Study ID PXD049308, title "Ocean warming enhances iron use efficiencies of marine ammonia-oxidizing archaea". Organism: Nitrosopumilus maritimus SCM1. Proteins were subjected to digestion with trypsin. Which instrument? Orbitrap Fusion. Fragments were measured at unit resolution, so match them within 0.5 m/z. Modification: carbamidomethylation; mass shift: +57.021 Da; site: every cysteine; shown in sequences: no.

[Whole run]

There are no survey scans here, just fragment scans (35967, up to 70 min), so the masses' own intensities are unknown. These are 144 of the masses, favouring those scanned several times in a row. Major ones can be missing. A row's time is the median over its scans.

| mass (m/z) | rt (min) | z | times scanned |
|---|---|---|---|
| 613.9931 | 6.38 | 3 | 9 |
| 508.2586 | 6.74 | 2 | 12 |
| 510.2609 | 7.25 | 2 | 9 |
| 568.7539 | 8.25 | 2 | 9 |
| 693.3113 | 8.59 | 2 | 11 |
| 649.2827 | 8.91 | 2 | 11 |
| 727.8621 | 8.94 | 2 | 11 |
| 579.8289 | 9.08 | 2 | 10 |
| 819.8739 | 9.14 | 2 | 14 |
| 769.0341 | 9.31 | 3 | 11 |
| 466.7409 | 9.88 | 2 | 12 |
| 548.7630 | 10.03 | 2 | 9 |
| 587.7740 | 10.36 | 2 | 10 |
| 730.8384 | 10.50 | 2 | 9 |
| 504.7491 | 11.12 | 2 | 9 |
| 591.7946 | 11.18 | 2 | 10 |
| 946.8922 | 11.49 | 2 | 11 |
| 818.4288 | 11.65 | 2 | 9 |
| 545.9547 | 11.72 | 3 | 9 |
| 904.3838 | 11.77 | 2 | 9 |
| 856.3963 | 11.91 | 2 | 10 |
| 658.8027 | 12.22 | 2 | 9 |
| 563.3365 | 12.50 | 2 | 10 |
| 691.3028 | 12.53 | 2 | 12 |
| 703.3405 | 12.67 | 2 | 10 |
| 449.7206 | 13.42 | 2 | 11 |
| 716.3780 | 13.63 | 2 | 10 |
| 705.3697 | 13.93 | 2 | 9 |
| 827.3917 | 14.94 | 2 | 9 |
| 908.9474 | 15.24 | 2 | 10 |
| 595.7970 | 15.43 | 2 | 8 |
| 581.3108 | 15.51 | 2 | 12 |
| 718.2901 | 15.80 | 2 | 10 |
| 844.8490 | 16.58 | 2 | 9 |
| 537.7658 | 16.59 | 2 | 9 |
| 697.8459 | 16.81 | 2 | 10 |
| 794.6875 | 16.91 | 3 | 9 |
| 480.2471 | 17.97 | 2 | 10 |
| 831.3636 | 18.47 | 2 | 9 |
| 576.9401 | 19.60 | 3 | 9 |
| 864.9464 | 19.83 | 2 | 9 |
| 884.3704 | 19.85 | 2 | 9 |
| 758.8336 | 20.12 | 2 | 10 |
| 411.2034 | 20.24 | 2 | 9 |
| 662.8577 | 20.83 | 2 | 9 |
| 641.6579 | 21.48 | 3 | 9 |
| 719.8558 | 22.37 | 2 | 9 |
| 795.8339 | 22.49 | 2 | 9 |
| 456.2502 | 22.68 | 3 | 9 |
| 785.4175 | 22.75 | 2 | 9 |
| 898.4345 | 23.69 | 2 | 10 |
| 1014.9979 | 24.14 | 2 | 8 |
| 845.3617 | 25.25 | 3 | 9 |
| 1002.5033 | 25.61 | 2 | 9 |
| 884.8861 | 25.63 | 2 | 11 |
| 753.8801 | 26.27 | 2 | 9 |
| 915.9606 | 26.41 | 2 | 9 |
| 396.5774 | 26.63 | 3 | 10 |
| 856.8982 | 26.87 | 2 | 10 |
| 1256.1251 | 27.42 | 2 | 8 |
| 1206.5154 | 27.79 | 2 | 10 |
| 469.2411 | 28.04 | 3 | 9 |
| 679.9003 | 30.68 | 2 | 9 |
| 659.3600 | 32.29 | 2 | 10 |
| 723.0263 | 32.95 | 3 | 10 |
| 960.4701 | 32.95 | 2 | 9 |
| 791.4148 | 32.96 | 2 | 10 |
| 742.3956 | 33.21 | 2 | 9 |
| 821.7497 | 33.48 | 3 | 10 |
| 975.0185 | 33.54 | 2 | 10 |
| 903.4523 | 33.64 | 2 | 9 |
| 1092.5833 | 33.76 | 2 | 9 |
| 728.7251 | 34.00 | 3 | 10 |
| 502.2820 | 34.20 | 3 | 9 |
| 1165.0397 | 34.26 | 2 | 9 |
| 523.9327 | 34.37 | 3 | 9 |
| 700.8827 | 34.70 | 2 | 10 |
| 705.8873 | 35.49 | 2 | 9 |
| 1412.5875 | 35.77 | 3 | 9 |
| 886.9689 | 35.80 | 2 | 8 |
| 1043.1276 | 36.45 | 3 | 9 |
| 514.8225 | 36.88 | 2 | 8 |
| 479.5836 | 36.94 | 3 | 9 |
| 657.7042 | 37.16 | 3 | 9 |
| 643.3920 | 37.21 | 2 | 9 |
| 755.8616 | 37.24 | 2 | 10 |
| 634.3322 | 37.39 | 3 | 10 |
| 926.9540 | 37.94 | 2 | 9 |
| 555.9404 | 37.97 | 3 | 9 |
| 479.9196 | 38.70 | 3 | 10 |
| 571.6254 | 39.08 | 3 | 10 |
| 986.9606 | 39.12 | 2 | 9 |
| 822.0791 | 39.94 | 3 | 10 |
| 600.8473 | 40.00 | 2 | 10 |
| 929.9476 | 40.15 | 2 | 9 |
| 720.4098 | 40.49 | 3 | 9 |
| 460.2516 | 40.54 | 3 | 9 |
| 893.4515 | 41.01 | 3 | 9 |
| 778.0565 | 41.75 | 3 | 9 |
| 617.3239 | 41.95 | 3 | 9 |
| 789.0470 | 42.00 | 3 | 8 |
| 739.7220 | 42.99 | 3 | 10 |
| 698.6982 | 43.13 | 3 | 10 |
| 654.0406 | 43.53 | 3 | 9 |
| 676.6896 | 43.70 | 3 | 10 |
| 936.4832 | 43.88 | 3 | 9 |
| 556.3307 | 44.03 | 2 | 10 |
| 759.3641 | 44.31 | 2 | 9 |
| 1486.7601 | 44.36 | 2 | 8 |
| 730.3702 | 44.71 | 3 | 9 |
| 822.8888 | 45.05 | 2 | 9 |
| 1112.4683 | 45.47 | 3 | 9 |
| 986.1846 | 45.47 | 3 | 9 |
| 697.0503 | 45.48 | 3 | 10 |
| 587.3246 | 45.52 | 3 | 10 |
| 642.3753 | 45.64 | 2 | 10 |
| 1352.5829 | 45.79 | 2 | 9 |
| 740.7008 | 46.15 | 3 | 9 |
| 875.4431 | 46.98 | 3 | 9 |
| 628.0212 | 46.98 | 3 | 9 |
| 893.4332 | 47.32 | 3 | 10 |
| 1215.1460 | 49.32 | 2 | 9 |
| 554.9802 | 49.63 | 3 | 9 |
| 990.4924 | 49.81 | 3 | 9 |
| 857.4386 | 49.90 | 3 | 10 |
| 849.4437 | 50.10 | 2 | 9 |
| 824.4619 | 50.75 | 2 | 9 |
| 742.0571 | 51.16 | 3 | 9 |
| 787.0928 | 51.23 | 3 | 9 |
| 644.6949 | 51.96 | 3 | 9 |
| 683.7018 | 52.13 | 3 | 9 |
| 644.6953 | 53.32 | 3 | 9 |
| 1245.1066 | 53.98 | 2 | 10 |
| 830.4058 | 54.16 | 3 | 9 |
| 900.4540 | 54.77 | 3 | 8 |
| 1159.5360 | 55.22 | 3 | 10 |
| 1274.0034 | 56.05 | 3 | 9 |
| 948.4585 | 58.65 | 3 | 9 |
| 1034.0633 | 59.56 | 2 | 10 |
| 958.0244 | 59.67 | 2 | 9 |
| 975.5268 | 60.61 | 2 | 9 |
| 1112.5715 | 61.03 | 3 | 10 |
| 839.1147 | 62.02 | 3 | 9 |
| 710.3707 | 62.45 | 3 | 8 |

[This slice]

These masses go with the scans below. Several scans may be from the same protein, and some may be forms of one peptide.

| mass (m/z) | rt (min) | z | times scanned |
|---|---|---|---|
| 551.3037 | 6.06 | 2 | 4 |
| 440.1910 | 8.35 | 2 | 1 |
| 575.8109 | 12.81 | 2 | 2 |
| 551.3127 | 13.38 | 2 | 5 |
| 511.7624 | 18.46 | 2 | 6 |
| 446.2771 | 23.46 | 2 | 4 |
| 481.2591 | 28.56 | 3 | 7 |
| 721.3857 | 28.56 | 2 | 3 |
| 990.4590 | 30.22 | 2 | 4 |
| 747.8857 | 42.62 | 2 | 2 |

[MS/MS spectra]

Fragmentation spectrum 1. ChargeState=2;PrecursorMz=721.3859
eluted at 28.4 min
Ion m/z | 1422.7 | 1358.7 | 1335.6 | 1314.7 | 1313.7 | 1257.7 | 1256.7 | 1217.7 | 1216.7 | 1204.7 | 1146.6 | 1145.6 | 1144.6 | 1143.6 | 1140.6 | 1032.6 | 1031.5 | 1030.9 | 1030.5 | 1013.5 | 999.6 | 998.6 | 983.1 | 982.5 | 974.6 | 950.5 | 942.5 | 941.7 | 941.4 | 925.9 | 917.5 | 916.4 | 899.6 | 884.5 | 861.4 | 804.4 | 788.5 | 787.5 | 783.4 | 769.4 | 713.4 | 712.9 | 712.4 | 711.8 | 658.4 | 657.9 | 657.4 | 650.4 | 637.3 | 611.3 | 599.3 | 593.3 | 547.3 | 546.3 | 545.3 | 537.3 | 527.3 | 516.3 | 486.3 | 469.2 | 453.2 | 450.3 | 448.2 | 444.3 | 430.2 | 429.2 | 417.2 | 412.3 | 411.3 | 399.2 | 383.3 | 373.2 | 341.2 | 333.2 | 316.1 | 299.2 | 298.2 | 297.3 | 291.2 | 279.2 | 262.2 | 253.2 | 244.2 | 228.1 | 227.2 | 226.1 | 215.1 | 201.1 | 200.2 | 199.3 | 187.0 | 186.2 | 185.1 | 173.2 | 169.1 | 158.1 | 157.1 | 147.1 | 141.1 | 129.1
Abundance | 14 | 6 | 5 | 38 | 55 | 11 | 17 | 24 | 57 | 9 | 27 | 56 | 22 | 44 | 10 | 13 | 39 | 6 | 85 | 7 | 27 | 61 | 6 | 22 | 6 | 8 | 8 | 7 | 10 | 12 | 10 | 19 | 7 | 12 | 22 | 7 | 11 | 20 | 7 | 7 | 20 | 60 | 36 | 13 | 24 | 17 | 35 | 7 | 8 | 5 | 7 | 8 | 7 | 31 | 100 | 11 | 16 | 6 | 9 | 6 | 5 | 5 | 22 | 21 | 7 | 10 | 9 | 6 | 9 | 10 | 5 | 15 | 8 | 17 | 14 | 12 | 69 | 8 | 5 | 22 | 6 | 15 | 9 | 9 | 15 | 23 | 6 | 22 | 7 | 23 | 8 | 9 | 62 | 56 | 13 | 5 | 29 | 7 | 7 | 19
Matched peaks: 450.3 -> y4+, 537.3 -> y5+, 650.4 -> y6+, 884.5 -> y8+, 998.6 -> y10+, 1145.6 -> y11+, 1216.7 -> y12+, 1313.7 -> y13+, 657.4 -> y13++, 226.1 -> b2+, 297.3 -> b3+, 444.3 -> b4+, 157.1 -> y1-H2O+, 279.2 -> b3-H2O+, 974.6 -> b10-H2O+, 712.4 -> prec-H2O++, 999.6 -> y10+ 13C, 1146.6 -> y11+ 13C, 1217.7 -> y12+ 13C, 1314.7 -> y13+ 13C
Peptide call: KPAFGGYAISFAGR
Match probability: 99%
Source protein: DNA topoisomerase I-fused to SWI domain (Nmar_1611, A9A629)

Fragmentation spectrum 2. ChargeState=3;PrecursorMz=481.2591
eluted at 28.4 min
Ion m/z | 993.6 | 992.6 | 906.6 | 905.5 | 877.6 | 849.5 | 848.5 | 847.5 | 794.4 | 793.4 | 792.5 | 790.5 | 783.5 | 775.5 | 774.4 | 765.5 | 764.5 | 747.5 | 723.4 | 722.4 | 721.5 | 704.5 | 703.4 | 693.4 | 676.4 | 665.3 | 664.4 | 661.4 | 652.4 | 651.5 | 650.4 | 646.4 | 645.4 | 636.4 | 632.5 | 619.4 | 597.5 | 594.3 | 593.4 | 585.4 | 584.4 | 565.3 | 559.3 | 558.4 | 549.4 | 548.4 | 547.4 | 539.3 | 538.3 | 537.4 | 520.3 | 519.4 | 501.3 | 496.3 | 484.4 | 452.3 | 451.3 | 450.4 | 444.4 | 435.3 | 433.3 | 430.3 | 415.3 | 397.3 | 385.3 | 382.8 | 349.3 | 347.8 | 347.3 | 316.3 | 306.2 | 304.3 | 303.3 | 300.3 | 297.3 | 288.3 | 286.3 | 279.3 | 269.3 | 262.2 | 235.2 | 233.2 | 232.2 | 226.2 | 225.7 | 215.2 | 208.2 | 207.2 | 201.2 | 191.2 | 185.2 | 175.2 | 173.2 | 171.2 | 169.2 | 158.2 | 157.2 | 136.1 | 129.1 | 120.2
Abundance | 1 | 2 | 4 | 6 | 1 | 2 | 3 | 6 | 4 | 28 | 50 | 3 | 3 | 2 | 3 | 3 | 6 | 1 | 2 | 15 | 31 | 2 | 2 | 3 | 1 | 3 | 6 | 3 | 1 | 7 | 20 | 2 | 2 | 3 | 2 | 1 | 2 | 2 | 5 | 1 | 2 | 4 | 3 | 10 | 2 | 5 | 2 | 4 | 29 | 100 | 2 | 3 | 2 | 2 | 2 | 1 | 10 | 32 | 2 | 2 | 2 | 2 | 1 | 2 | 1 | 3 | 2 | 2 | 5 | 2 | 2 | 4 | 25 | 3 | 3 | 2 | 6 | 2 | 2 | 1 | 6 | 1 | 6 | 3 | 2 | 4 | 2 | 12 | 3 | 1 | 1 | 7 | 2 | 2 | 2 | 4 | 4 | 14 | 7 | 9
Same neutral mass as scan 1, at another charge and at about the same time. Shared peaks include that scan's b2+, b3+, y4+, y5+ and y6+.
Matched peaks: 175.2 -> y1+, 232.2 -> y2+, 303.3 -> y3+, 450.4 -> y4+, 537.4 -> y5+, 650.4 -> y6+, 226.2 -> b2+, 297.3 -> b3+, 558.4 -> b6+, 792.5 -> b8+, 905.5 -> b9+, 157.2 -> y1-H2O+, 215.2 -> y2-NH3+, 286.3 -> y3-NH3+, 519.4 -> y5-H2O+, 632.5 -> y6-H2O+, 279.3 -> b3-H2O+, 774.4 -> b8-H2O+, 721.5 -> y7+ or b7+, 120.2 -> Imm-F, 136.1 -> Imm-Y, 451.3 -> y4+ 13C, 538.3 -> y5+ 13C, 559.3 -> b6+ 13C, 651.5 -> y6+ 13C, 775.5 -> b8-H2O+ 13C, 793.4 -> b8+ 13C, 906.6 -> b9+ 13C
Peptide call: KPAFGGYAISFAGR
Match probability: 99%
Source protein: DNA topoisomerase I-fused to SWI domain (Nmar_1611, A9A629)

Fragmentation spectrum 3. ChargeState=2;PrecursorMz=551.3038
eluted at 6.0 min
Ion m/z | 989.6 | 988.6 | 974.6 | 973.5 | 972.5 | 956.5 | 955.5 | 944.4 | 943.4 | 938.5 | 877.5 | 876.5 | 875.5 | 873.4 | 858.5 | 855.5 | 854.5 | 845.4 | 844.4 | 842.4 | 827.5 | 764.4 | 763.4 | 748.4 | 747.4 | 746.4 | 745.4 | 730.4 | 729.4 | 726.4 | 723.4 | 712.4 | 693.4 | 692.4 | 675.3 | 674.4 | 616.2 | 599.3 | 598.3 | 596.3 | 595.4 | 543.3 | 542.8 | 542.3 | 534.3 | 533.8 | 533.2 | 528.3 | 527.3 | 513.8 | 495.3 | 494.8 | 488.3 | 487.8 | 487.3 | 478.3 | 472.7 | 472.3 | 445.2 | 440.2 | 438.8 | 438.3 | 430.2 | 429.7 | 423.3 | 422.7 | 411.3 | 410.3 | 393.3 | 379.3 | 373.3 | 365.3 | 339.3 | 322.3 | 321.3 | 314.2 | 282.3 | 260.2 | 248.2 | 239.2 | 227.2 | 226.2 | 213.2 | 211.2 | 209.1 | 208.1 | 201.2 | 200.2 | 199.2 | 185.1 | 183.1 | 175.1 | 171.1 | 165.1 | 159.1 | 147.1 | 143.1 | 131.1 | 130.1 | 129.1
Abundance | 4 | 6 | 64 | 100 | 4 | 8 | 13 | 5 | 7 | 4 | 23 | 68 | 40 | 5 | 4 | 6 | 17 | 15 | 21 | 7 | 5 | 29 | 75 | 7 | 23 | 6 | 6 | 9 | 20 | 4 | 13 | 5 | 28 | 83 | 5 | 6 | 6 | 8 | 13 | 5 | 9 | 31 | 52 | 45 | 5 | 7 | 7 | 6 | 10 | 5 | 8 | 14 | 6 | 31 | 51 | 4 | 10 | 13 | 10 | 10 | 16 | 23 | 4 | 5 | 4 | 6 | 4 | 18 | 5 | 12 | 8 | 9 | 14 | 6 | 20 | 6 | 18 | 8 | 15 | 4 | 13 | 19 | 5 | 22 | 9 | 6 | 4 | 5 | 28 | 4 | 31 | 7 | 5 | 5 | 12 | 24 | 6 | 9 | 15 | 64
Matched peaks: 147.1 -> y1+, 248.2 -> y2+, 379.3 -> y3+, 595.4 -> y5+, 692.4 -> y6+, 763.4 -> y7+, 876.5 -> y8+, 438.8 -> y8++, 973.5 -> y9+, 487.3 -> y9++, 226.2 -> b2+, 339.3 -> b3+, 410.3 -> b4+, 723.4 -> b7+, 854.5 -> b8+, 955.5 -> b9+, 129.1 -> y1-H2O+, 674.4 -> y6-H2O+, 745.4 -> y7-H2O+, 746.4 -> y7-NH3+, 858.5 -> y8-H2O+, 208.1 -> b2-H2O+, 209.1 -> b2-NH3+, 321.3 -> b3-H2O+, 393.3 -> b4-NH3+, 938.5 -> b9-NH3+, 542.3 -> prec-H2O++, 411.3 -> b4+ 13C, 693.4 -> y6+ 13C, 764.4 -> y7+ 13C, 855.5 -> b8+ 13C, 877.5 -> y8+ 13C, 974.6 -> y9+ 13C
Peptide call: KPIAPSEMTK
Match probability: 99%
Source protein: DNA topoisomerase I-fused to SWI domain (Nmar_1611, A9A629)

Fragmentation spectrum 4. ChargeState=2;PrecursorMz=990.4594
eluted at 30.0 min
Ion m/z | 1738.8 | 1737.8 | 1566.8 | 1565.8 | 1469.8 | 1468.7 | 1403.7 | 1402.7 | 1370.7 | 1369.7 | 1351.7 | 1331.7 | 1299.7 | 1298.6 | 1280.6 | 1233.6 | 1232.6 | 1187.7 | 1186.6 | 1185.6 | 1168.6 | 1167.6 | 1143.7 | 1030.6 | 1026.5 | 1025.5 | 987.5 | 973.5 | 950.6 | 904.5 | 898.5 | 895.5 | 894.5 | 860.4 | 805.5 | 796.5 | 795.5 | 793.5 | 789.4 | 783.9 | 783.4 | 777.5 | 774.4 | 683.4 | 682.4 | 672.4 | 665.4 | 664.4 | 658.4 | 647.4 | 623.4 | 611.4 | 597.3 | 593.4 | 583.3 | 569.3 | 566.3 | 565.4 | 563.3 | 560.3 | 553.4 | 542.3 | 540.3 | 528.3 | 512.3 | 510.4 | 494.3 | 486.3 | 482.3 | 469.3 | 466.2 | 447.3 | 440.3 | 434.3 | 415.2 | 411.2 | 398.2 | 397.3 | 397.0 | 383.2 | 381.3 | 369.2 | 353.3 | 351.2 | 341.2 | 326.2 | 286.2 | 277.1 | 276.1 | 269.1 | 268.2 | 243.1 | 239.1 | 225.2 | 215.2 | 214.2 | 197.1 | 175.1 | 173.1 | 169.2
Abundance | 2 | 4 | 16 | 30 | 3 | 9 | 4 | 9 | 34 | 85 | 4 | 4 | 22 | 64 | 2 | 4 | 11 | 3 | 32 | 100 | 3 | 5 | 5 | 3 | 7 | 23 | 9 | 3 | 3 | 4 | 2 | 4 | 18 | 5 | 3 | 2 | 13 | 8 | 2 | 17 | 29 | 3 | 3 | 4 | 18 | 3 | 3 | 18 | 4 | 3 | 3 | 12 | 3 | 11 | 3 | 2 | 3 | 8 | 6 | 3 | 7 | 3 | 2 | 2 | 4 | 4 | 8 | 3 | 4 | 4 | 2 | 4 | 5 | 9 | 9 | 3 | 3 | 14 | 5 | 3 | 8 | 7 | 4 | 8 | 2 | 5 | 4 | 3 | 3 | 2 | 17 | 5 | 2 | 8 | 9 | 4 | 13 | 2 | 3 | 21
Matched peaks: 175.1 -> y1+, 276.1 -> y2+, 434.3 -> y4+, 563.3 -> y5+, 793.5 -> y7+, 894.5 -> y8+, 1025.5 -> y9+, 1185.6 -> y10+, 1298.6 -> y11+, 1369.7 -> y12+, 1468.7 -> y13+, 1565.8 -> y14+, 783.4 -> y14++, 1737.8 -> y16+, 243.1 -> b2+, 415.2 -> b4+, 512.3 -> b5+, 611.4 -> b6+, 682.4 -> b7+, 795.5 -> b8+, 1187.7 -> b11+, 647.4 -> y6-NH3+, 1167.6 -> y10-H2O+, 1280.6 -> y11-H2O+, 1351.7 -> y12-H2O+, 225.2 -> b2-H2O+, 397.3 -> b4-H2O+, 494.3 -> b5-H2O+, 593.4 -> b6-H2O+, 777.5 -> b8-H2O+, 215.2 -> a2+, 583.3 -> a6+, 664.4 -> y6+ or b7-H2O+, 683.4 -> b7+ 13C, 796.5 -> b8+ 13C, 895.5 -> y8+ 13C, 1026.5 -> y9+ 13C, 1186.6 -> y10+ 13C, 1299.7 -> y11+ 13C, 1370.7 -> y12+ 13C, 1469.8 -> y13+ 13C, 1566.8 -> y14+ 13C, 1738.8 -> y16+ 13C
Peptide call: ELGDPVAICMTETESATR
Match probability: 99%
Source protein: Regulatory protein ArsR (Nmar_1628, A9A646)

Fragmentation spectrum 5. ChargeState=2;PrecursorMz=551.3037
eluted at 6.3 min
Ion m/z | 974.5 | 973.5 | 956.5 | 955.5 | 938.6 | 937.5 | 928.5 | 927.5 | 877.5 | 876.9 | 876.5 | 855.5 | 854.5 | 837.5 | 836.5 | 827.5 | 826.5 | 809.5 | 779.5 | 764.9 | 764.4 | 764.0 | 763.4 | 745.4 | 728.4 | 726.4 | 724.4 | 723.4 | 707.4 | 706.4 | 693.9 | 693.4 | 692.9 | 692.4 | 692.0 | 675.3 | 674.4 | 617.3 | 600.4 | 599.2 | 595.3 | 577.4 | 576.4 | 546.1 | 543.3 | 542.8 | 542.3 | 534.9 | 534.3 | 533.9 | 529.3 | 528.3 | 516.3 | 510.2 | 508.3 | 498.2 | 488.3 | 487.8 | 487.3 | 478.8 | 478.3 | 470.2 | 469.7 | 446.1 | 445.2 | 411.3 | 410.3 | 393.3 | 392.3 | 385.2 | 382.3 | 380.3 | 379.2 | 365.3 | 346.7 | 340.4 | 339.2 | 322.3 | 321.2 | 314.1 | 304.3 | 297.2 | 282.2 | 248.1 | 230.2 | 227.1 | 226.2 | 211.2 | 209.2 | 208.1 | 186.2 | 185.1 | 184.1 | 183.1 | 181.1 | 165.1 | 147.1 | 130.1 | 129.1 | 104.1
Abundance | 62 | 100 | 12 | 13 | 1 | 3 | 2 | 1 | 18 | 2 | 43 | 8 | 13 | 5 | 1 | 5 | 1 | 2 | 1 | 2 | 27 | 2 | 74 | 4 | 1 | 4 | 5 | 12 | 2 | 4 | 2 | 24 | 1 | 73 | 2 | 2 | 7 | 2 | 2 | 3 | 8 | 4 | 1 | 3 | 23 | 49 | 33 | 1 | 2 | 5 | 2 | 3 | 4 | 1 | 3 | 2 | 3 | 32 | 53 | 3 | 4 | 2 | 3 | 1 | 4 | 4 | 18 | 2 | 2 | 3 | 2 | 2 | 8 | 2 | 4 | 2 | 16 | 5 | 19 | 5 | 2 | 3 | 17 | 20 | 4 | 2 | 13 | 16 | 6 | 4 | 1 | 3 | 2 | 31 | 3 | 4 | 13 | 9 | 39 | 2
The same precursor as scan 3 and at about the same time. Recurring here: scan 3's y2+, y3+, y5+, y6+, y7+, y8+, y9+ and y9++.
Matched peaks: 147.1 -> y1+, 248.1 -> y2+, 379.2 -> y3+, 508.3 -> y4+, 595.3 -> y5+, 692.4 -> y6+, 763.4 -> y7+, 876.5 -> y8+, 973.5 -> y9+, 487.3 -> y9++, 226.2 -> b2+, 339.2 -> b3+, 410.3 -> b4+, 723.4 -> b7+, 854.5 -> b8+, 955.5 -> b9+, 129.1 -> y1-H2O+, 230.2 -> y2-H2O+, 674.4 -> y6-H2O+, 745.4 -> y7-H2O+, 208.1 -> b2-H2O+, 209.2 -> b2-NH3+, 321.2 -> b3-H2O+, 392.3 -> b4-H2O+, 706.4 -> b7-NH3+, 837.5 -> b8-NH3+, 937.5 -> b9-H2O+, 542.3 -> prec-H2O++, 380.3 -> y3+ 13C, 411.3 -> b4+ 13C, 675.3 -> y6-H2O+ 13C, 707.4 -> b7-NH3+ 13C, 724.4 -> b7+ 13C, 855.5 -> b8+ 13C, 974.5 -> y9+ 13C
Peptide call: KPIAPSEMTK
Match probability: 99%
Source protein: DNA topoisomerase I-fused to SWI domain (Nmar_1611, A9A629)

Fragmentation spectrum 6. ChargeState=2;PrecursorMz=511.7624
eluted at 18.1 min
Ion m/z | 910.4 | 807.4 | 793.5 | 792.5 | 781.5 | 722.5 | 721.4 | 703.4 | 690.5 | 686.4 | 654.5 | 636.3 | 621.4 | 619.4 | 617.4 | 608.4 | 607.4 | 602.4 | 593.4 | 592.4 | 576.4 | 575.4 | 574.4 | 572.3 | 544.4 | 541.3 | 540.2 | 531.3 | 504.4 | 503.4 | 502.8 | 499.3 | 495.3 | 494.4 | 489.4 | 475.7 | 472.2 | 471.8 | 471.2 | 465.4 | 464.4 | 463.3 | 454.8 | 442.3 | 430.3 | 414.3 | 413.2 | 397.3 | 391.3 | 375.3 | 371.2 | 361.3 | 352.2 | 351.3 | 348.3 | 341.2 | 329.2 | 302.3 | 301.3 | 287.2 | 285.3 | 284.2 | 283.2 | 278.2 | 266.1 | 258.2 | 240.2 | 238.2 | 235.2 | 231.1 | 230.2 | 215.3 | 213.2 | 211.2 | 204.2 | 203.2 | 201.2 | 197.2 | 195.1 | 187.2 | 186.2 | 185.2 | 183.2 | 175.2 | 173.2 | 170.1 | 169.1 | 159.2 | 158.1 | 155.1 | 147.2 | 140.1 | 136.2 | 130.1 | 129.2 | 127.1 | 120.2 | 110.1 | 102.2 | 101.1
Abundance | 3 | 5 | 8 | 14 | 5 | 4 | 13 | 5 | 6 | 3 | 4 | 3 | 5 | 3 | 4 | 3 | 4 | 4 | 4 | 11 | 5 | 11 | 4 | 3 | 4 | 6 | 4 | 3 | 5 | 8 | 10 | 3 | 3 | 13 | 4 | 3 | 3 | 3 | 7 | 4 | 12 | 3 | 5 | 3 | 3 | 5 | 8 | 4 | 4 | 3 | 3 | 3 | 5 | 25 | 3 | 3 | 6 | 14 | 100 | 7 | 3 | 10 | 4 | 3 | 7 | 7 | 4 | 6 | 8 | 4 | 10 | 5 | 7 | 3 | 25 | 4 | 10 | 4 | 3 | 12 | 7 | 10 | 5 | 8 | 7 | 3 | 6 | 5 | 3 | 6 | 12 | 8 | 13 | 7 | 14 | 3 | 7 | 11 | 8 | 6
Matched peaks: 147.2 -> y1+, 204.2 -> y2+, 351.3 -> y3+, 464.4 -> y4+, 592.4 -> y5+, 721.4 -> y6+, 792.5 -> y7+, 129.2 -> y1-H2O+, 187.2 -> y2-NH3+, 575.4 -> y5-NH3+, 703.4 -> y6-H2O+, 213.2 -> b2-H2O+, 284.2 -> b3-H2O+, 413.2 -> b4-H2O+, 541.3 -> b5-H2O+, 102.2 -> a1+, 203.2 -> a2+, 502.8 -> prec-H2O++, 120.2 -> Imm-F, 352.2 -> y3+ 13C, 465.4 -> y4+ 13C, 576.4 -> y5-NH3+ 13C, 593.4 -> y5+ 13C, 722.5 -> y6+ 13C, 793.5 -> y7+ 13C
Peptide call: ETAEQIFGK
Match probability: 99%
Source protein: DNA topoisomerase I-fused to SWI domain (Nmar_1611, A9A629)

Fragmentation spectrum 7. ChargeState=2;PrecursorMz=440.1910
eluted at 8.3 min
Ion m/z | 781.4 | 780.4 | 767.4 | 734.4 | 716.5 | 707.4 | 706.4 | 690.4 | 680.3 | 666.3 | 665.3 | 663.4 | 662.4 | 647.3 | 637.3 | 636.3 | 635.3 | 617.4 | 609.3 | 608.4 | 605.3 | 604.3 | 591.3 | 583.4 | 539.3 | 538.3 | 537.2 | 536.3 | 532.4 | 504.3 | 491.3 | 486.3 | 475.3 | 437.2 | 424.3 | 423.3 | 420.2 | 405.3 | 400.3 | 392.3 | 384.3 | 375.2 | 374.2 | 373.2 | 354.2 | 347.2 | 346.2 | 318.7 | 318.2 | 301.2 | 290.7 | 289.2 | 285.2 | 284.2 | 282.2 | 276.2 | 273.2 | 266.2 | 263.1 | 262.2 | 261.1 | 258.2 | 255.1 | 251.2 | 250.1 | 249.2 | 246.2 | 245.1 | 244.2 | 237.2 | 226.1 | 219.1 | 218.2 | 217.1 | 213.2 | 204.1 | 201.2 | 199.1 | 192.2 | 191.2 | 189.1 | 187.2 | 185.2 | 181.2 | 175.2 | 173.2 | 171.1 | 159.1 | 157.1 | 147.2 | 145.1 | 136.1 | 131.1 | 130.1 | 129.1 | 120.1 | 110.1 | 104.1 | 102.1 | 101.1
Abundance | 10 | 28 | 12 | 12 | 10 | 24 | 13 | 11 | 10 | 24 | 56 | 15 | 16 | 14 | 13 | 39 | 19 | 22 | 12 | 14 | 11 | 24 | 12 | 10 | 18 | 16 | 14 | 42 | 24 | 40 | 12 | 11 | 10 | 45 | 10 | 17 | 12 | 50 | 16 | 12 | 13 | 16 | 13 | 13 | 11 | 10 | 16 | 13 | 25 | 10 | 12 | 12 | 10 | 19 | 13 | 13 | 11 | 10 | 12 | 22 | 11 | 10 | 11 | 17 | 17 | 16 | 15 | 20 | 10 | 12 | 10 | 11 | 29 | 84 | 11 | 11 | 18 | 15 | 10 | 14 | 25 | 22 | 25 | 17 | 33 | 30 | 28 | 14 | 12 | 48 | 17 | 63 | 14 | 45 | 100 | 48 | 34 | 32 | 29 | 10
Matched peaks: 147.2 -> y1+, 262.2 -> y2+, 538.3 -> y4+, 635.3 -> y5+, 245.1 -> b2+, 129.1 -> y1-H2O+, 217.1 -> a2+, 120.1 -> Imm-F
Peptide call: DEPFEDK
Match probability: 90%
Source protein: Regulatory protein ArsR (Nmar_1628, A9A646)

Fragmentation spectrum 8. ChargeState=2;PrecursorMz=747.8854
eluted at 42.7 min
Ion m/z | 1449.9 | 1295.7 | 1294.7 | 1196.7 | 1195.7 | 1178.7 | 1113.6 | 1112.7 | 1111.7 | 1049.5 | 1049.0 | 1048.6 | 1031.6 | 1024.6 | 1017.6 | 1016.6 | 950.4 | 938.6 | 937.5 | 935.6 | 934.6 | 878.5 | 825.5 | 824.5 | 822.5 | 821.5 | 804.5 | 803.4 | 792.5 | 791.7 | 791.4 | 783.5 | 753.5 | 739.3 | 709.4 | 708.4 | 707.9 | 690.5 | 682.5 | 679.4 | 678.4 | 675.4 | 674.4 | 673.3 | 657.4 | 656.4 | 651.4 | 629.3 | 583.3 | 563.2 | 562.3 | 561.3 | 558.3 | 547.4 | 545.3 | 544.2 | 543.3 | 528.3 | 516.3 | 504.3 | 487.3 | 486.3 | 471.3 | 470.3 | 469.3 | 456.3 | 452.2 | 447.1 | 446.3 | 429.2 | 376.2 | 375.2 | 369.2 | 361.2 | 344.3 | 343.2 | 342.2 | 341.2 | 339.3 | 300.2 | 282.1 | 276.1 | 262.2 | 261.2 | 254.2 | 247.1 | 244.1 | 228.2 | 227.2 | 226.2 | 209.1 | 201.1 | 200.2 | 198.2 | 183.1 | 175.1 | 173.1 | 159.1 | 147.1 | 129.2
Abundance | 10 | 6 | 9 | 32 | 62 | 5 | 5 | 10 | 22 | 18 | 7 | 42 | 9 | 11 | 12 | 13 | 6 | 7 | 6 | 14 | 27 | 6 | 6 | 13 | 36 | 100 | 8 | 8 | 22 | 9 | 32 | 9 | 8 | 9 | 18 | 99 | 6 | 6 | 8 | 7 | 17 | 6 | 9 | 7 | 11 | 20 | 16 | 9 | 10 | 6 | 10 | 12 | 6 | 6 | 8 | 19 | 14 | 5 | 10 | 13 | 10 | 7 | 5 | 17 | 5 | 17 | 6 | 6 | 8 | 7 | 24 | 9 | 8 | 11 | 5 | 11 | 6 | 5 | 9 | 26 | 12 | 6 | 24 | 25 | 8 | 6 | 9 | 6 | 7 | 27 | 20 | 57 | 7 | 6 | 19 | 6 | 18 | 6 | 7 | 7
Matched peaks: 147.1 -> y1+, 261.2 -> y2+, 376.2 -> y3+, 504.3 -> y4+, 651.4 -> y5+, 708.4 -> y6+, 821.5 -> y7+, 934.6 -> y8+, 1048.6 -> y9+, 1195.7 -> y10+, 1294.7 -> y11+, 201.1 -> b2+, 300.2 -> b3+, 561.3 -> b5+, 674.4 -> b6+, 129.2 -> y1-H2O+, 244.1 -> y2-NH3+, 486.3 -> y4-H2O+, 487.3 -> y4-NH3+, 690.5 -> y6-H2O+, 803.4 -> y7-H2O+, 804.5 -> y7-NH3+, 1031.6 -> y9-NH3+, 1178.7 -> y10-NH3+, 183.1 -> b2-H2O+, 282.1 -> b3-H2O+, 429.2 -> b4-H2O+, 543.3 -> b5-H2O+, 544.2 -> b5-NH3+, 656.4 -> b6-H2O+, 173.1 -> a2+, 545.3 -> b5-NH3+ 13C, 709.4 -> y6+ 13C, 822.5 -> y7+ 13C, 935.6 -> y8+ 13C, 1196.7 -> y10+ 13C, 1295.7 -> y11+ 13C
Peptide call: EAVFNILGFQDNK
Match probability: 99%
Source protein: Regulatory protein ArsR (Nmar_1628, A9A646)

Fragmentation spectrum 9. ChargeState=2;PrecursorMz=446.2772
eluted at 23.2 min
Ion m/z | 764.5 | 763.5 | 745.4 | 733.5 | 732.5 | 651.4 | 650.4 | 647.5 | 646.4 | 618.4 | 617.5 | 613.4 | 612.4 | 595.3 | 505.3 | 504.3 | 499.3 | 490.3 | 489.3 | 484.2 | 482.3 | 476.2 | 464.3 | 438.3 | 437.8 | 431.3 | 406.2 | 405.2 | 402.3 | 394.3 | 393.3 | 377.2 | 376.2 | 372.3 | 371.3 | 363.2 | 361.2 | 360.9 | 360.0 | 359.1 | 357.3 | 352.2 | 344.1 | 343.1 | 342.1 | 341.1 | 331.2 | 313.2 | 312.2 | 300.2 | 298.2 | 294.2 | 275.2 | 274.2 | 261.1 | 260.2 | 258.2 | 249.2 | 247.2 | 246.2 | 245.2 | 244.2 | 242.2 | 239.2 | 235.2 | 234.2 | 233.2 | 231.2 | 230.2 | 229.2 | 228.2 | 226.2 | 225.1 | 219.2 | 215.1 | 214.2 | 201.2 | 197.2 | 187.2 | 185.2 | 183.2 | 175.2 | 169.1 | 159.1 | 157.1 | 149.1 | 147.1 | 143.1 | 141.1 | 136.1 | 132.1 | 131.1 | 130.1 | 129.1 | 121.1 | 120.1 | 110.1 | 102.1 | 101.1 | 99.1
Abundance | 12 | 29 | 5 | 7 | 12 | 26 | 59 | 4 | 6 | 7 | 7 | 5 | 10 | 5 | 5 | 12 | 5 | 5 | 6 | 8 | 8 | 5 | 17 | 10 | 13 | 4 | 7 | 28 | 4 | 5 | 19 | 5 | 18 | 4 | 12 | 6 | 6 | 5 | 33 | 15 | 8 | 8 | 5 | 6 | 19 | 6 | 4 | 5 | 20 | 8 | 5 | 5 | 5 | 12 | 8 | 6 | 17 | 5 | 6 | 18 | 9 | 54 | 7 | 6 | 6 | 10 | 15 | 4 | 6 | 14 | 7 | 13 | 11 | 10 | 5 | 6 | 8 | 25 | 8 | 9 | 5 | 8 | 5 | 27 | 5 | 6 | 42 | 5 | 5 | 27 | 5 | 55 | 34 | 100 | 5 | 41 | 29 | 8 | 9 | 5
Matched peaks: 147.1 -> y1+, 246.2 -> y2+, 393.3 -> y3+, 464.3 -> y4+, 650.4 -> y5+, 763.5 -> y6+, 242.2 -> b2+, 499.3 -> b4+, 646.4 -> b5+, 129.1 -> y1-H2O+, 228.2 -> y2-H2O+, 229.2 -> y2-NH3+, 376.2 -> y3-NH3+, 225.1 -> b2-NH3+, 482.3 -> b4-NH3+, 101.1 -> a1+, 214.2 -> a2+, 120.1 -> Imm-F, 159.1 -> Imm-W, 377.2 -> y3-NH3+ 13C, 394.3 -> y3+ 13C, 651.4 -> y5+ 13C, 764.5 -> y6+ 13C
Peptide call: KIWAFVK
Match probability: 99%
Source protein: DNA topoisomerase I-fused to SWI domain (Nmar_1611, A9A629)

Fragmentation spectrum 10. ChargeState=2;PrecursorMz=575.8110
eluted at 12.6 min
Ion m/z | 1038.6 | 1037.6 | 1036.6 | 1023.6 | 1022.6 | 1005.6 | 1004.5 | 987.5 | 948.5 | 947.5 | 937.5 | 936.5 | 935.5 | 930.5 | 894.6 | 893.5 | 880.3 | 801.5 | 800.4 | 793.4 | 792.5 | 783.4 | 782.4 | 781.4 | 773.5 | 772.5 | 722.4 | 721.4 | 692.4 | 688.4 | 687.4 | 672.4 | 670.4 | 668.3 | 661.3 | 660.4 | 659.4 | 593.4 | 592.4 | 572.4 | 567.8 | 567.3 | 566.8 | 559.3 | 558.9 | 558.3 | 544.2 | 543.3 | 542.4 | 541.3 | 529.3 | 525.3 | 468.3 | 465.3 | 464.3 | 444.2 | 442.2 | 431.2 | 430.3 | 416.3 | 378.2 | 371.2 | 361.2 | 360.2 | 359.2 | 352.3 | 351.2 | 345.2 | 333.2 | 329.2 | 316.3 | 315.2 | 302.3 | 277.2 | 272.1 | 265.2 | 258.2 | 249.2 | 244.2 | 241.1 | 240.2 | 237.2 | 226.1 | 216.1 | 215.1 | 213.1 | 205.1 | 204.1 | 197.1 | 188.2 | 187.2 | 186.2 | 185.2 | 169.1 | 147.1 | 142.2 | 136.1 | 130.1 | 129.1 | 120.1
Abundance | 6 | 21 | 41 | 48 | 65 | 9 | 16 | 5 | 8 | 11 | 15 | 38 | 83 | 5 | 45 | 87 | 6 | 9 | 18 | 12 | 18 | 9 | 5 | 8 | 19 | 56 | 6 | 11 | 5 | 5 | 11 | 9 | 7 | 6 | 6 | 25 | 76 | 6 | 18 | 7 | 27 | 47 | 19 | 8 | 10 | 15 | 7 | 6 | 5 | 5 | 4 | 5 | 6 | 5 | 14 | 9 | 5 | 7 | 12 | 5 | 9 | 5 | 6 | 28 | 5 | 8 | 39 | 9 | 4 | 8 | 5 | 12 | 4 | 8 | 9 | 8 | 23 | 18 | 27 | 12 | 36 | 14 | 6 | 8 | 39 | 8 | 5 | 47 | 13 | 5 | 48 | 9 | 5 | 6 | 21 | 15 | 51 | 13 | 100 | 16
Compared with scan 6, the neutral mass is about 128.10 Da heavier. Shared peaks include scan 6's y1+, y2+, y3+, y4+, y5+, y6+ and y7+.
Matched peaks: 147.1 -> y1+, 204.1 -> y2+, 351.2 -> y3+, 464.3 -> y4+, 592.4 -> y5+, 721.4 -> y6+, 792.5 -> y7+, 893.5 -> y8+, 1022.6 -> y9+, 258.2 -> b2+, 359.2 -> b3+, 430.3 -> b4+, 687.4 -> b6+, 800.4 -> b7+, 947.5 -> b8+, 1004.5 -> b9+, 129.1 -> y1-H2O+, 186.2 -> y2-H2O+, 187.2 -> y2-NH3+, 333.2 -> y3-H2O+, 240.2 -> b2-H2O+, 541.3 -> b5-H2O+, 670.4 -> b6-NH3+, 783.4 -> b7-NH3+, 930.5 -> b8-NH3+, 987.5 -> b9-NH3+, 566.8 -> prec-H2O++, 120.1 -> Imm-F, 352.3 -> y3+ 13C, 465.3 -> y4+ 13C, 593.4 -> y5+ 13C, 688.4 -> b6+ 13C, 722.4 -> y6+ 13C, 793.4 -> y7+ 13C, 801.5 -> b7+ 13C, 894.6 -> y8+ 13C, 948.5 -> b8+ 13C, 1005.6 -> b9+ 13C, 1023.6 -> y9+ 13C
Peptide call: KETAEQIFGK
Match probability: 99%
Source protein: DNA topoisomerase I-fused to SWI domain (Nmar_1611, A9A629)

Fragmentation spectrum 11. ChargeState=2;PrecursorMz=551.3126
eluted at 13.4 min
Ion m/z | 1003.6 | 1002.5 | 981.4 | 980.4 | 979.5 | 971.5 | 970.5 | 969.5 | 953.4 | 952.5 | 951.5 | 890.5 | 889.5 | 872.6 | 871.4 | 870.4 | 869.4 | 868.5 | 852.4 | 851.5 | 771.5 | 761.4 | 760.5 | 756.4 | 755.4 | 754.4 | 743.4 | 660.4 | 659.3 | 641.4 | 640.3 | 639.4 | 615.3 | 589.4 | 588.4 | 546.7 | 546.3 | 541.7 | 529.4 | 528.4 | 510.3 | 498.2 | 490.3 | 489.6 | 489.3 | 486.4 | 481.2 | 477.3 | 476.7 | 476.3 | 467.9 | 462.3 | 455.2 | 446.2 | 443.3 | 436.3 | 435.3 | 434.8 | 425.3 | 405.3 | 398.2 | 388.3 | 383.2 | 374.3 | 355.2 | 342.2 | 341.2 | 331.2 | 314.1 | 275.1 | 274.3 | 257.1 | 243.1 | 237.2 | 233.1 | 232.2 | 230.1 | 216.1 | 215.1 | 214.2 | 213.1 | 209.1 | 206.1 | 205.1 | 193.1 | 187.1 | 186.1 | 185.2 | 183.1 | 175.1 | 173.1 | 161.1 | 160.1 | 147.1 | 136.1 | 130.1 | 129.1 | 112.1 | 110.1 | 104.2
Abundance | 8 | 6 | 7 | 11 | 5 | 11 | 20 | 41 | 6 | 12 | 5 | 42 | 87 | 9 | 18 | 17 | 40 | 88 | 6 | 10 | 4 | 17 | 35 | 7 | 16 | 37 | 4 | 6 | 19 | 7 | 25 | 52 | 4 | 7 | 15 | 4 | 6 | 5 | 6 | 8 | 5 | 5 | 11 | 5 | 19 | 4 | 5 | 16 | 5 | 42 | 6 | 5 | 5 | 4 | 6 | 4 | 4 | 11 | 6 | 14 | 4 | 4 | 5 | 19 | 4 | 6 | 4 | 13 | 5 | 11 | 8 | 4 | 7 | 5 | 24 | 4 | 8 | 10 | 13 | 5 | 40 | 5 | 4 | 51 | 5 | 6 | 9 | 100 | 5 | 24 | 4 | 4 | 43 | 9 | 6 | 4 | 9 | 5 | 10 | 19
Matched peaks: 147.1 -> y1+, 275.1 -> y3+, 374.3 -> y4+, 489.3 -> y5+, 588.4 -> y6+, 659.3 -> y7+, 760.5 -> y8+, 889.5 -> y9+, 1002.5 -> y10+, 213.1 -> b2+, 342.2 -> b3+, 443.3 -> b4+, 129.1 -> y1-H2O+, 743.4 -> y8-NH3+, 871.4 -> y9-H2O+, 425.3 -> b4-H2O+, 185.2 -> a2+, 314.1 -> a3+, 589.4 -> y6+ 13C, 660.4 -> y7+ 13C, 761.4 -> y8+ 13C, 872.6 -> y9-H2O+ 13C, 890.5 -> y9+ 13C
Peptide call: VIETAVDVGAK
Match probability: 99%
Source protein: Regulatory protein ArsR (Nmar_1628, A9A646)

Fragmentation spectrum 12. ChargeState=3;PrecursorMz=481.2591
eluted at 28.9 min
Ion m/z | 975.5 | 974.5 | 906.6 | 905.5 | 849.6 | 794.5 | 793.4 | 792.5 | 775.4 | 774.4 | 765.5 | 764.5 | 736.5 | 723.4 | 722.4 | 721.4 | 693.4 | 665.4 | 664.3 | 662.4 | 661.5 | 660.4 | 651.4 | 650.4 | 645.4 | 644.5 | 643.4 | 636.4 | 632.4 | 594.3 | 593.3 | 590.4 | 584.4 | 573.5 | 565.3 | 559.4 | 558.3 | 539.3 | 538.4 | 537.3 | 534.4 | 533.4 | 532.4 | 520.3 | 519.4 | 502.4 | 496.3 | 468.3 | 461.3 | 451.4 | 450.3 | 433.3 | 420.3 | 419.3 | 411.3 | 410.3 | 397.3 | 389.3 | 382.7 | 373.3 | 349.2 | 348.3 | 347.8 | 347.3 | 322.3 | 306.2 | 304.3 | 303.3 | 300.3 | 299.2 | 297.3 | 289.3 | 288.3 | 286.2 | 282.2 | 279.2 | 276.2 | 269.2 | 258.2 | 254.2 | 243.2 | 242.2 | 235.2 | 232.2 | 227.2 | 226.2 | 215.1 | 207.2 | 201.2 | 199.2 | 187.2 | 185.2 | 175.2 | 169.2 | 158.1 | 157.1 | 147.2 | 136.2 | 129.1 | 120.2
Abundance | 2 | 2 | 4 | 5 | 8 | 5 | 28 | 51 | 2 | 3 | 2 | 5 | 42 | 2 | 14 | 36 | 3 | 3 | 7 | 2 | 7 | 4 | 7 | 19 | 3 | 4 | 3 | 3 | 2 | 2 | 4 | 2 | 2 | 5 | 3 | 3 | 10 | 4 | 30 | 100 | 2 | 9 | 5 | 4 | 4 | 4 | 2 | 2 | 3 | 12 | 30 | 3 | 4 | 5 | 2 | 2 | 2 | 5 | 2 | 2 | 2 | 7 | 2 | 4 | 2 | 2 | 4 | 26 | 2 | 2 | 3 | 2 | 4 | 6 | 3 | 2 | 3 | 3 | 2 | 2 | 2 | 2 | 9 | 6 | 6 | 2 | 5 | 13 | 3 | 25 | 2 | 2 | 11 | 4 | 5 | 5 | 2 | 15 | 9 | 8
Same precursor as scan 2 and at about the same time. The peaks in common include scan 2's b8+, b9+, y1+, y2+, y3+, y4+, y5+ and y6+.
Matched peaks: 175.2 -> y1+, 232.2 -> y2+, 303.3 -> y3+, 450.3 -> y4+, 537.3 -> y5+, 650.4 -> y6+, 573.5 -> y11++, 226.2 -> b2+, 297.3 -> b3+, 558.3 -> b6+, 792.5 -> b8+, 905.5 -> b9+, 157.1 -> y1-H2O+, 215.1 -> y2-NH3+, 286.2 -> y3-NH3+, 279.2 -> b3-H2O+, 721.4 -> y7+ or b7+, 120.2 -> Imm-F, 136.2 -> Imm-Y, 451.4 -> y4+ 13C, 538.4 -> y5+ 13C, 559.4 -> b6+ 13C, 651.4 -> y6+ 13C, 793.4 -> b8+ 13C
Peptide call: KPAFGGYAISFAGR
Match probability: 99%
Source protein: DNA topoisomerase I-fused to SWI domain (Nmar_1611, A9A629)

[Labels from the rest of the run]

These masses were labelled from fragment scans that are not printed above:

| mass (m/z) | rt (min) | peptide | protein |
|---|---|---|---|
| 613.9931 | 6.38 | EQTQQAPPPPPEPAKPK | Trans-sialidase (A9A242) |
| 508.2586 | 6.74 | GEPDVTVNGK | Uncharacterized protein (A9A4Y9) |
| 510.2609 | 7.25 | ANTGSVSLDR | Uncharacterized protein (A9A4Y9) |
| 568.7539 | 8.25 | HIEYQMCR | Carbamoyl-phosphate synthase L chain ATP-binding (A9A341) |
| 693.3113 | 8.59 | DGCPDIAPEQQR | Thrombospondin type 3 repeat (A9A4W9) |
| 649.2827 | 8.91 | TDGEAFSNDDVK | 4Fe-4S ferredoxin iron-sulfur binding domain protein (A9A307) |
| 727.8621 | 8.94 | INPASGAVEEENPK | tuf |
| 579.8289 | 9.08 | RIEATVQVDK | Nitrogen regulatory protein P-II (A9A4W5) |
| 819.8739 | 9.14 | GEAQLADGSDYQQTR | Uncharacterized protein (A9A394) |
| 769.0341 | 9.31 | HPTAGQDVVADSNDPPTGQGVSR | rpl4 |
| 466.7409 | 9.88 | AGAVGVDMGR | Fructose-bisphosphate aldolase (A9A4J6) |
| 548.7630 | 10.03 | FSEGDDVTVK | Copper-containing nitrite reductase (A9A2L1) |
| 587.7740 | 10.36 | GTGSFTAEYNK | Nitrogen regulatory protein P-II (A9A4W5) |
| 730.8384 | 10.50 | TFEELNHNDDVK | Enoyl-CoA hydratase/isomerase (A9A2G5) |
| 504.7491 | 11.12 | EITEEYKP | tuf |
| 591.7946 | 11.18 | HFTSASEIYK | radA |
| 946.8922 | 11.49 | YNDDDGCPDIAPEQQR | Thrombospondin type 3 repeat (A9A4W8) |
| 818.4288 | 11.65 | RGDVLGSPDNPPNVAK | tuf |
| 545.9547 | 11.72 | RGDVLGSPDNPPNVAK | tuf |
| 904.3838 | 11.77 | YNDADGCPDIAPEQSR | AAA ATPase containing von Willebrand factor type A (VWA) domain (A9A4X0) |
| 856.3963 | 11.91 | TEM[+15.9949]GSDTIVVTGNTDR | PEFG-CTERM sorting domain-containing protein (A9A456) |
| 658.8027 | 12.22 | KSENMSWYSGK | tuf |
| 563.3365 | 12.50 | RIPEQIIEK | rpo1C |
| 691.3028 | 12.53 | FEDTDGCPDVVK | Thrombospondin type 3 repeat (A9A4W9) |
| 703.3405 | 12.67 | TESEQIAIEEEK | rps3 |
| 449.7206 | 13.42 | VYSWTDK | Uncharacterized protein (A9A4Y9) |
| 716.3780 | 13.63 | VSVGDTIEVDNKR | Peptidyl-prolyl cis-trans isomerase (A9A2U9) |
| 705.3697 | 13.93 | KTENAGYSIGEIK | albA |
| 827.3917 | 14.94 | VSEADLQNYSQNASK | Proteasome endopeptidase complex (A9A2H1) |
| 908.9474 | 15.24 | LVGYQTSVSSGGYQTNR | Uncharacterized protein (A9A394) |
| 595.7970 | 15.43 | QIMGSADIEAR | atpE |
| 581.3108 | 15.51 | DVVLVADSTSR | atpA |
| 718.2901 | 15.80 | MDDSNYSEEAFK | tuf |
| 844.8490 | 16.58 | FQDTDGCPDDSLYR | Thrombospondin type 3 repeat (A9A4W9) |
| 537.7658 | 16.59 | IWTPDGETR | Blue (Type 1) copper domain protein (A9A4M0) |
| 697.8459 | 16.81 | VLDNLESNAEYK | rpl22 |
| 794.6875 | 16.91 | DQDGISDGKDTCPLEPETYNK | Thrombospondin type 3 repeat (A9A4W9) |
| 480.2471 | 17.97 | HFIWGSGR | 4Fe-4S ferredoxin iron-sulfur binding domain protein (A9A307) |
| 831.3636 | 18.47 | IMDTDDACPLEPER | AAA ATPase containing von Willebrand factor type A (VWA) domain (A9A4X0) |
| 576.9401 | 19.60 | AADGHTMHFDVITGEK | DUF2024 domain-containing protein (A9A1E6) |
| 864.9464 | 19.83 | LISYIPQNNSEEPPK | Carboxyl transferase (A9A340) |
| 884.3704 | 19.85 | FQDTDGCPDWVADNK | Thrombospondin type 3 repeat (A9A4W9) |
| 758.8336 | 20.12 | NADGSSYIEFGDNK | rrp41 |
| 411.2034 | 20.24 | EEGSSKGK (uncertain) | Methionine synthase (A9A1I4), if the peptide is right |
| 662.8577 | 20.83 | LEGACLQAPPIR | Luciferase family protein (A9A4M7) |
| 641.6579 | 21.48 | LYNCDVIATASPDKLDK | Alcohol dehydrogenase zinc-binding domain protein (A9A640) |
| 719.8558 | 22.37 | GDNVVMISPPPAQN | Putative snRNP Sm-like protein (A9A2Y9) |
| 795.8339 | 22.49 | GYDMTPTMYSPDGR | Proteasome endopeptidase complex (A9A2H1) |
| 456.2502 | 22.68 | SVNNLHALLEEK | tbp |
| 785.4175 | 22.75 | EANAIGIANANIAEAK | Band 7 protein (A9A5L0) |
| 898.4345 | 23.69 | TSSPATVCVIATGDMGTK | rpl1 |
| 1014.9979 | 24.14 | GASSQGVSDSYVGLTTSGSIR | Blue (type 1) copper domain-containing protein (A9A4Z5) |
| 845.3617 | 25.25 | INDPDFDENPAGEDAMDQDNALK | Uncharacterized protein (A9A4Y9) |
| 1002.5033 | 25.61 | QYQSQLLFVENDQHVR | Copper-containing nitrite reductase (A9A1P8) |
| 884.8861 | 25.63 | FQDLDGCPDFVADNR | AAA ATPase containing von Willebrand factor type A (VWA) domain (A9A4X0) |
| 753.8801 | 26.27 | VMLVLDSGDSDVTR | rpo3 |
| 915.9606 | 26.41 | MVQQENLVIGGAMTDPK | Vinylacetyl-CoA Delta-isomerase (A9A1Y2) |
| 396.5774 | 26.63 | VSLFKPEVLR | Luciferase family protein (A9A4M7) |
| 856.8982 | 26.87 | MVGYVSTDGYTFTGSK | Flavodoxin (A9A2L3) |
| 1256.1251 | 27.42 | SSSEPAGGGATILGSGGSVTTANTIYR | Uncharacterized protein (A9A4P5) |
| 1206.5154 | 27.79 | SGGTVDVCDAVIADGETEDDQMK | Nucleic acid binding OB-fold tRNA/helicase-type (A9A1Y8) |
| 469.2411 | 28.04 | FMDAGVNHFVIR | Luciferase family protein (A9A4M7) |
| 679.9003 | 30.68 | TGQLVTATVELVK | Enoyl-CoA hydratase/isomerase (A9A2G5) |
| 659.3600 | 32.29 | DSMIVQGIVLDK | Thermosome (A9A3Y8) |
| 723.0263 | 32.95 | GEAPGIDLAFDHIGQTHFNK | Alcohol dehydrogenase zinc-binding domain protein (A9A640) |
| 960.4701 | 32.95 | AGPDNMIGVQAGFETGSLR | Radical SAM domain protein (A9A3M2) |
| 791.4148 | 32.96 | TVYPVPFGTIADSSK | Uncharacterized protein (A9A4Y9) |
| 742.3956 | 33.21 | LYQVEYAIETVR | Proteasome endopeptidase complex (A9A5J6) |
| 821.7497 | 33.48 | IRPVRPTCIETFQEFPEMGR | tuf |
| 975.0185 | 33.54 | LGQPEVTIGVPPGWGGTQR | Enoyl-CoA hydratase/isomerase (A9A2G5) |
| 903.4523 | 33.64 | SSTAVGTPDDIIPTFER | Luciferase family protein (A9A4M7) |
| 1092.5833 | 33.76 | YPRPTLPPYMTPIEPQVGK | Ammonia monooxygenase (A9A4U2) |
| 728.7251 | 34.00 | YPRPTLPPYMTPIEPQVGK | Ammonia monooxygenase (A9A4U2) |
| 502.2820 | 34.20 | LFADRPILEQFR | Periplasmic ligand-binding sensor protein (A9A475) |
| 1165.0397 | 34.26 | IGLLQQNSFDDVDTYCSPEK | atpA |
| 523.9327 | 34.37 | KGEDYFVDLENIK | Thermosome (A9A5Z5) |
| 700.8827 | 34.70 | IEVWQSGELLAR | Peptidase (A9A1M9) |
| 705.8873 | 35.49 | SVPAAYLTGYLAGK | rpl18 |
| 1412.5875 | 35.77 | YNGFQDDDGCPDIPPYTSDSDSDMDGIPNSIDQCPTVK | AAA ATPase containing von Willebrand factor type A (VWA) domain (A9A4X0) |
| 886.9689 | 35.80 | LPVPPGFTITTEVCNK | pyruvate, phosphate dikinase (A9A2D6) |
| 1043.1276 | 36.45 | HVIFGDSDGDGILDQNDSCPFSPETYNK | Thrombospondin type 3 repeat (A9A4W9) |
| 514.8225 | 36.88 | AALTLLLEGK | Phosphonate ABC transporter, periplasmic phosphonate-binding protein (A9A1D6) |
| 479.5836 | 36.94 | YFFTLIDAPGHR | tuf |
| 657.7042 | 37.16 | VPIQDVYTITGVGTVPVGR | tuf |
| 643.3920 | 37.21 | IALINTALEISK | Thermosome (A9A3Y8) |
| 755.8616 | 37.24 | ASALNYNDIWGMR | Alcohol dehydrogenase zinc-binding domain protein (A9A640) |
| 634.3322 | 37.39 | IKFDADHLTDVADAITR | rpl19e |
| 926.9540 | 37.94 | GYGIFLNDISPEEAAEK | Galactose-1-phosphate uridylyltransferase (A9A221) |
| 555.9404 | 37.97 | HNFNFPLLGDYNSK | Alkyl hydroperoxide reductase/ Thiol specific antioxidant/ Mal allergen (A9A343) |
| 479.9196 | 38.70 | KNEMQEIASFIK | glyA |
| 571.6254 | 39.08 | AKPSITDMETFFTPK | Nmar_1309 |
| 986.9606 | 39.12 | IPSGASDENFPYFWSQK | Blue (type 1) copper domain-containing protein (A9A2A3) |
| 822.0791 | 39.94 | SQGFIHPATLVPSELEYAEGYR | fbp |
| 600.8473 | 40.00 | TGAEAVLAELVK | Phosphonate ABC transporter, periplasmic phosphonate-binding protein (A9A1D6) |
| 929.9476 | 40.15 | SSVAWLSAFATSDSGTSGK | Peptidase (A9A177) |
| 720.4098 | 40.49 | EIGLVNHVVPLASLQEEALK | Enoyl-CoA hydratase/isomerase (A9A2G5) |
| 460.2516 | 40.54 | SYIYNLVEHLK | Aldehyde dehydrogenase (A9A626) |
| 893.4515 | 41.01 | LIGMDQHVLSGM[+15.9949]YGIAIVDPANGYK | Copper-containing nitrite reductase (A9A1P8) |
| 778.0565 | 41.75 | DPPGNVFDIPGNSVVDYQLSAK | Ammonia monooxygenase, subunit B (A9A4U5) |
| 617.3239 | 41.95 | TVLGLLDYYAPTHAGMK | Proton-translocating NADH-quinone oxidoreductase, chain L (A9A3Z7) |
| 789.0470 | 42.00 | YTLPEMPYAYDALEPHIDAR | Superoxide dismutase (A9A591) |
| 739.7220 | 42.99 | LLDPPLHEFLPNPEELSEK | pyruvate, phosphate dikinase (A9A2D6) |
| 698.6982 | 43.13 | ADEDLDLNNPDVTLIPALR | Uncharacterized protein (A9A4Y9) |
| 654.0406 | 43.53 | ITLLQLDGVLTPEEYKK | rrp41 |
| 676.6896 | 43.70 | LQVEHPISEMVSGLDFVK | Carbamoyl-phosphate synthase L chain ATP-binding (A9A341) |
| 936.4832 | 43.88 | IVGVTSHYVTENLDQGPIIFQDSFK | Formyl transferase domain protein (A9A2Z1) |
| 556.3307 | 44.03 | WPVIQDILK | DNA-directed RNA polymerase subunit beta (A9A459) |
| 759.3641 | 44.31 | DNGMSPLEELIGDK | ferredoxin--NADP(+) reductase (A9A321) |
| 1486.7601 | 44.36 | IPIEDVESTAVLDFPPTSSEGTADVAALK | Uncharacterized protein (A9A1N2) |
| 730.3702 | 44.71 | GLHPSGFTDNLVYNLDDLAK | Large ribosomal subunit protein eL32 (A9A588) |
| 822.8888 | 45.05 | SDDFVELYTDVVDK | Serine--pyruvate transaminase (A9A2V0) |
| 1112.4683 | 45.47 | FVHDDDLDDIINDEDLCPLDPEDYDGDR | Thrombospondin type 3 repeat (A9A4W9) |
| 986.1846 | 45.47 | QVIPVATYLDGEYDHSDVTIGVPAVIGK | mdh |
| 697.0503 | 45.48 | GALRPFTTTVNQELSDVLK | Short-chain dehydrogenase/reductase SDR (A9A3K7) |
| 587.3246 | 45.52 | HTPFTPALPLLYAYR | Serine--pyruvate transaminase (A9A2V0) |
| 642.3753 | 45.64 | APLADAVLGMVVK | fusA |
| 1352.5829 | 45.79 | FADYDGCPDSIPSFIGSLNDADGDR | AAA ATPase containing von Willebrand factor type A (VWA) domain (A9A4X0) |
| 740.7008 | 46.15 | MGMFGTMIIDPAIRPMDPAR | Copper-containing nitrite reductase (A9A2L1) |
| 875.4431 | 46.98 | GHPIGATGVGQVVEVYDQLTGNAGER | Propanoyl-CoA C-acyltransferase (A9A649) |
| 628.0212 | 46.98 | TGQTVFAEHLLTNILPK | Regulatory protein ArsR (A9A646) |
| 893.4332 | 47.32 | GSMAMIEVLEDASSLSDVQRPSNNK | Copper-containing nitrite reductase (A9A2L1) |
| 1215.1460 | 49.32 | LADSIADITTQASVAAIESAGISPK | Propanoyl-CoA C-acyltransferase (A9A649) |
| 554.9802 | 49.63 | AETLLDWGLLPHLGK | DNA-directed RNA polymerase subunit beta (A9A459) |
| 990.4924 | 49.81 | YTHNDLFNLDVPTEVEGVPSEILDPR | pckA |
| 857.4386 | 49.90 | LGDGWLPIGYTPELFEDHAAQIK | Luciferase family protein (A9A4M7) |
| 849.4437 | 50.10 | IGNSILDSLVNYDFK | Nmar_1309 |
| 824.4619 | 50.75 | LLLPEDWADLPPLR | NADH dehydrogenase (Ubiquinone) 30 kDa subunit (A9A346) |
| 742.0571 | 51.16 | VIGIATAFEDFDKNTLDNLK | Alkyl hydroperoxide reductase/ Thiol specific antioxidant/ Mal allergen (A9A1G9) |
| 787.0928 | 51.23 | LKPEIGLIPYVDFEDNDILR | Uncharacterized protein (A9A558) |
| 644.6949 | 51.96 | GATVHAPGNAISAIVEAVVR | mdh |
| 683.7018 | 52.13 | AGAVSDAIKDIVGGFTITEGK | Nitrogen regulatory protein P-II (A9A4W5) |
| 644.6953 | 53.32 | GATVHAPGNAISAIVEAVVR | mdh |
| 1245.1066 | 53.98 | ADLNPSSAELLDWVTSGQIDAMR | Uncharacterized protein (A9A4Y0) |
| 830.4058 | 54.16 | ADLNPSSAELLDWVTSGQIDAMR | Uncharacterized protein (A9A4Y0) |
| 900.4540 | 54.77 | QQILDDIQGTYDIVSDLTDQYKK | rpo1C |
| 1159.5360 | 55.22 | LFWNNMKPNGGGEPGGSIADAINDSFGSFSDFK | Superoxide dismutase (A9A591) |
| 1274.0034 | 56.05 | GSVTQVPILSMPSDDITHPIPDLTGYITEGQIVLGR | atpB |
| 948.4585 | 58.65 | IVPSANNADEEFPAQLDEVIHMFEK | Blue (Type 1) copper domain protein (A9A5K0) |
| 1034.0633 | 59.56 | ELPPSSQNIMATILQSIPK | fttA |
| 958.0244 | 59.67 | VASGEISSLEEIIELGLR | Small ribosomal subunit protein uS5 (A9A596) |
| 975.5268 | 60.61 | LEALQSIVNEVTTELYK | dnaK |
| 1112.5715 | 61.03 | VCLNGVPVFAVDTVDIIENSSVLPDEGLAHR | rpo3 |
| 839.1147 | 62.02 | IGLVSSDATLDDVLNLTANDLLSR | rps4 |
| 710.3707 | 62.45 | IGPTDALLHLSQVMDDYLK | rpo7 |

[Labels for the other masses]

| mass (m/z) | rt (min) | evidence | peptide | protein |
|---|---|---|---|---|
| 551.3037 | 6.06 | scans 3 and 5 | KPIAPSEMTK | DNA topoisomerase I-fused to SWI domain (A9A629) |
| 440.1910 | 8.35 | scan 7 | DEPFEDK | Regulatory protein ArsR (A9A646) |
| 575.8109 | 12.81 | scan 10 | KETAEQIFGK | DNA topoisomerase I-fused to SWI domain (A9A629) |
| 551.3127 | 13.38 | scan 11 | VIETAVDVGAK | Regulatory protein ArsR (A9A646) |
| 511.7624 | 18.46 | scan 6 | ETAEQIFGK | DNA topoisomerase I-fused to SWI domain (A9A629) |
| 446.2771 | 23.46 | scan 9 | KIWAFVK | DNA topoisomerase I-fused to SWI domain (A9A629) |
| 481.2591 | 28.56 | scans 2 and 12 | KPAFGGYAISFAGR | DNA topoisomerase I-fused to SWI domain (A9A629) |
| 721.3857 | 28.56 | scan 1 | KPAFGGYAISFAGR | DNA topoisomerase I-fused to SWI domain (A9A629) |
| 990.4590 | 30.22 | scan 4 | ELGDPVAICMTETESATR | Regulatory protein ArsR (A9A646) |
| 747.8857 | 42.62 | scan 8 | EAVFNILGFQDNK | Regulatory protein ArsR (A9A646) |

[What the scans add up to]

- Scans 1, 2, 3, 5, 6, 9, 10 and 12: 5 peptides of DNA topoisomerase I-fused to SWI domain (Nmar_1611, A9A629). These scans cover residues 37-77 of its 84 residues.
- Scans 4, 7, 8 and 11: 4 peptides of Regulatory protein ArsR (Nmar_1628, A9A646). These scans cover residues 552-564, 573-583, 587-604 and 707-713 of its 723 residues.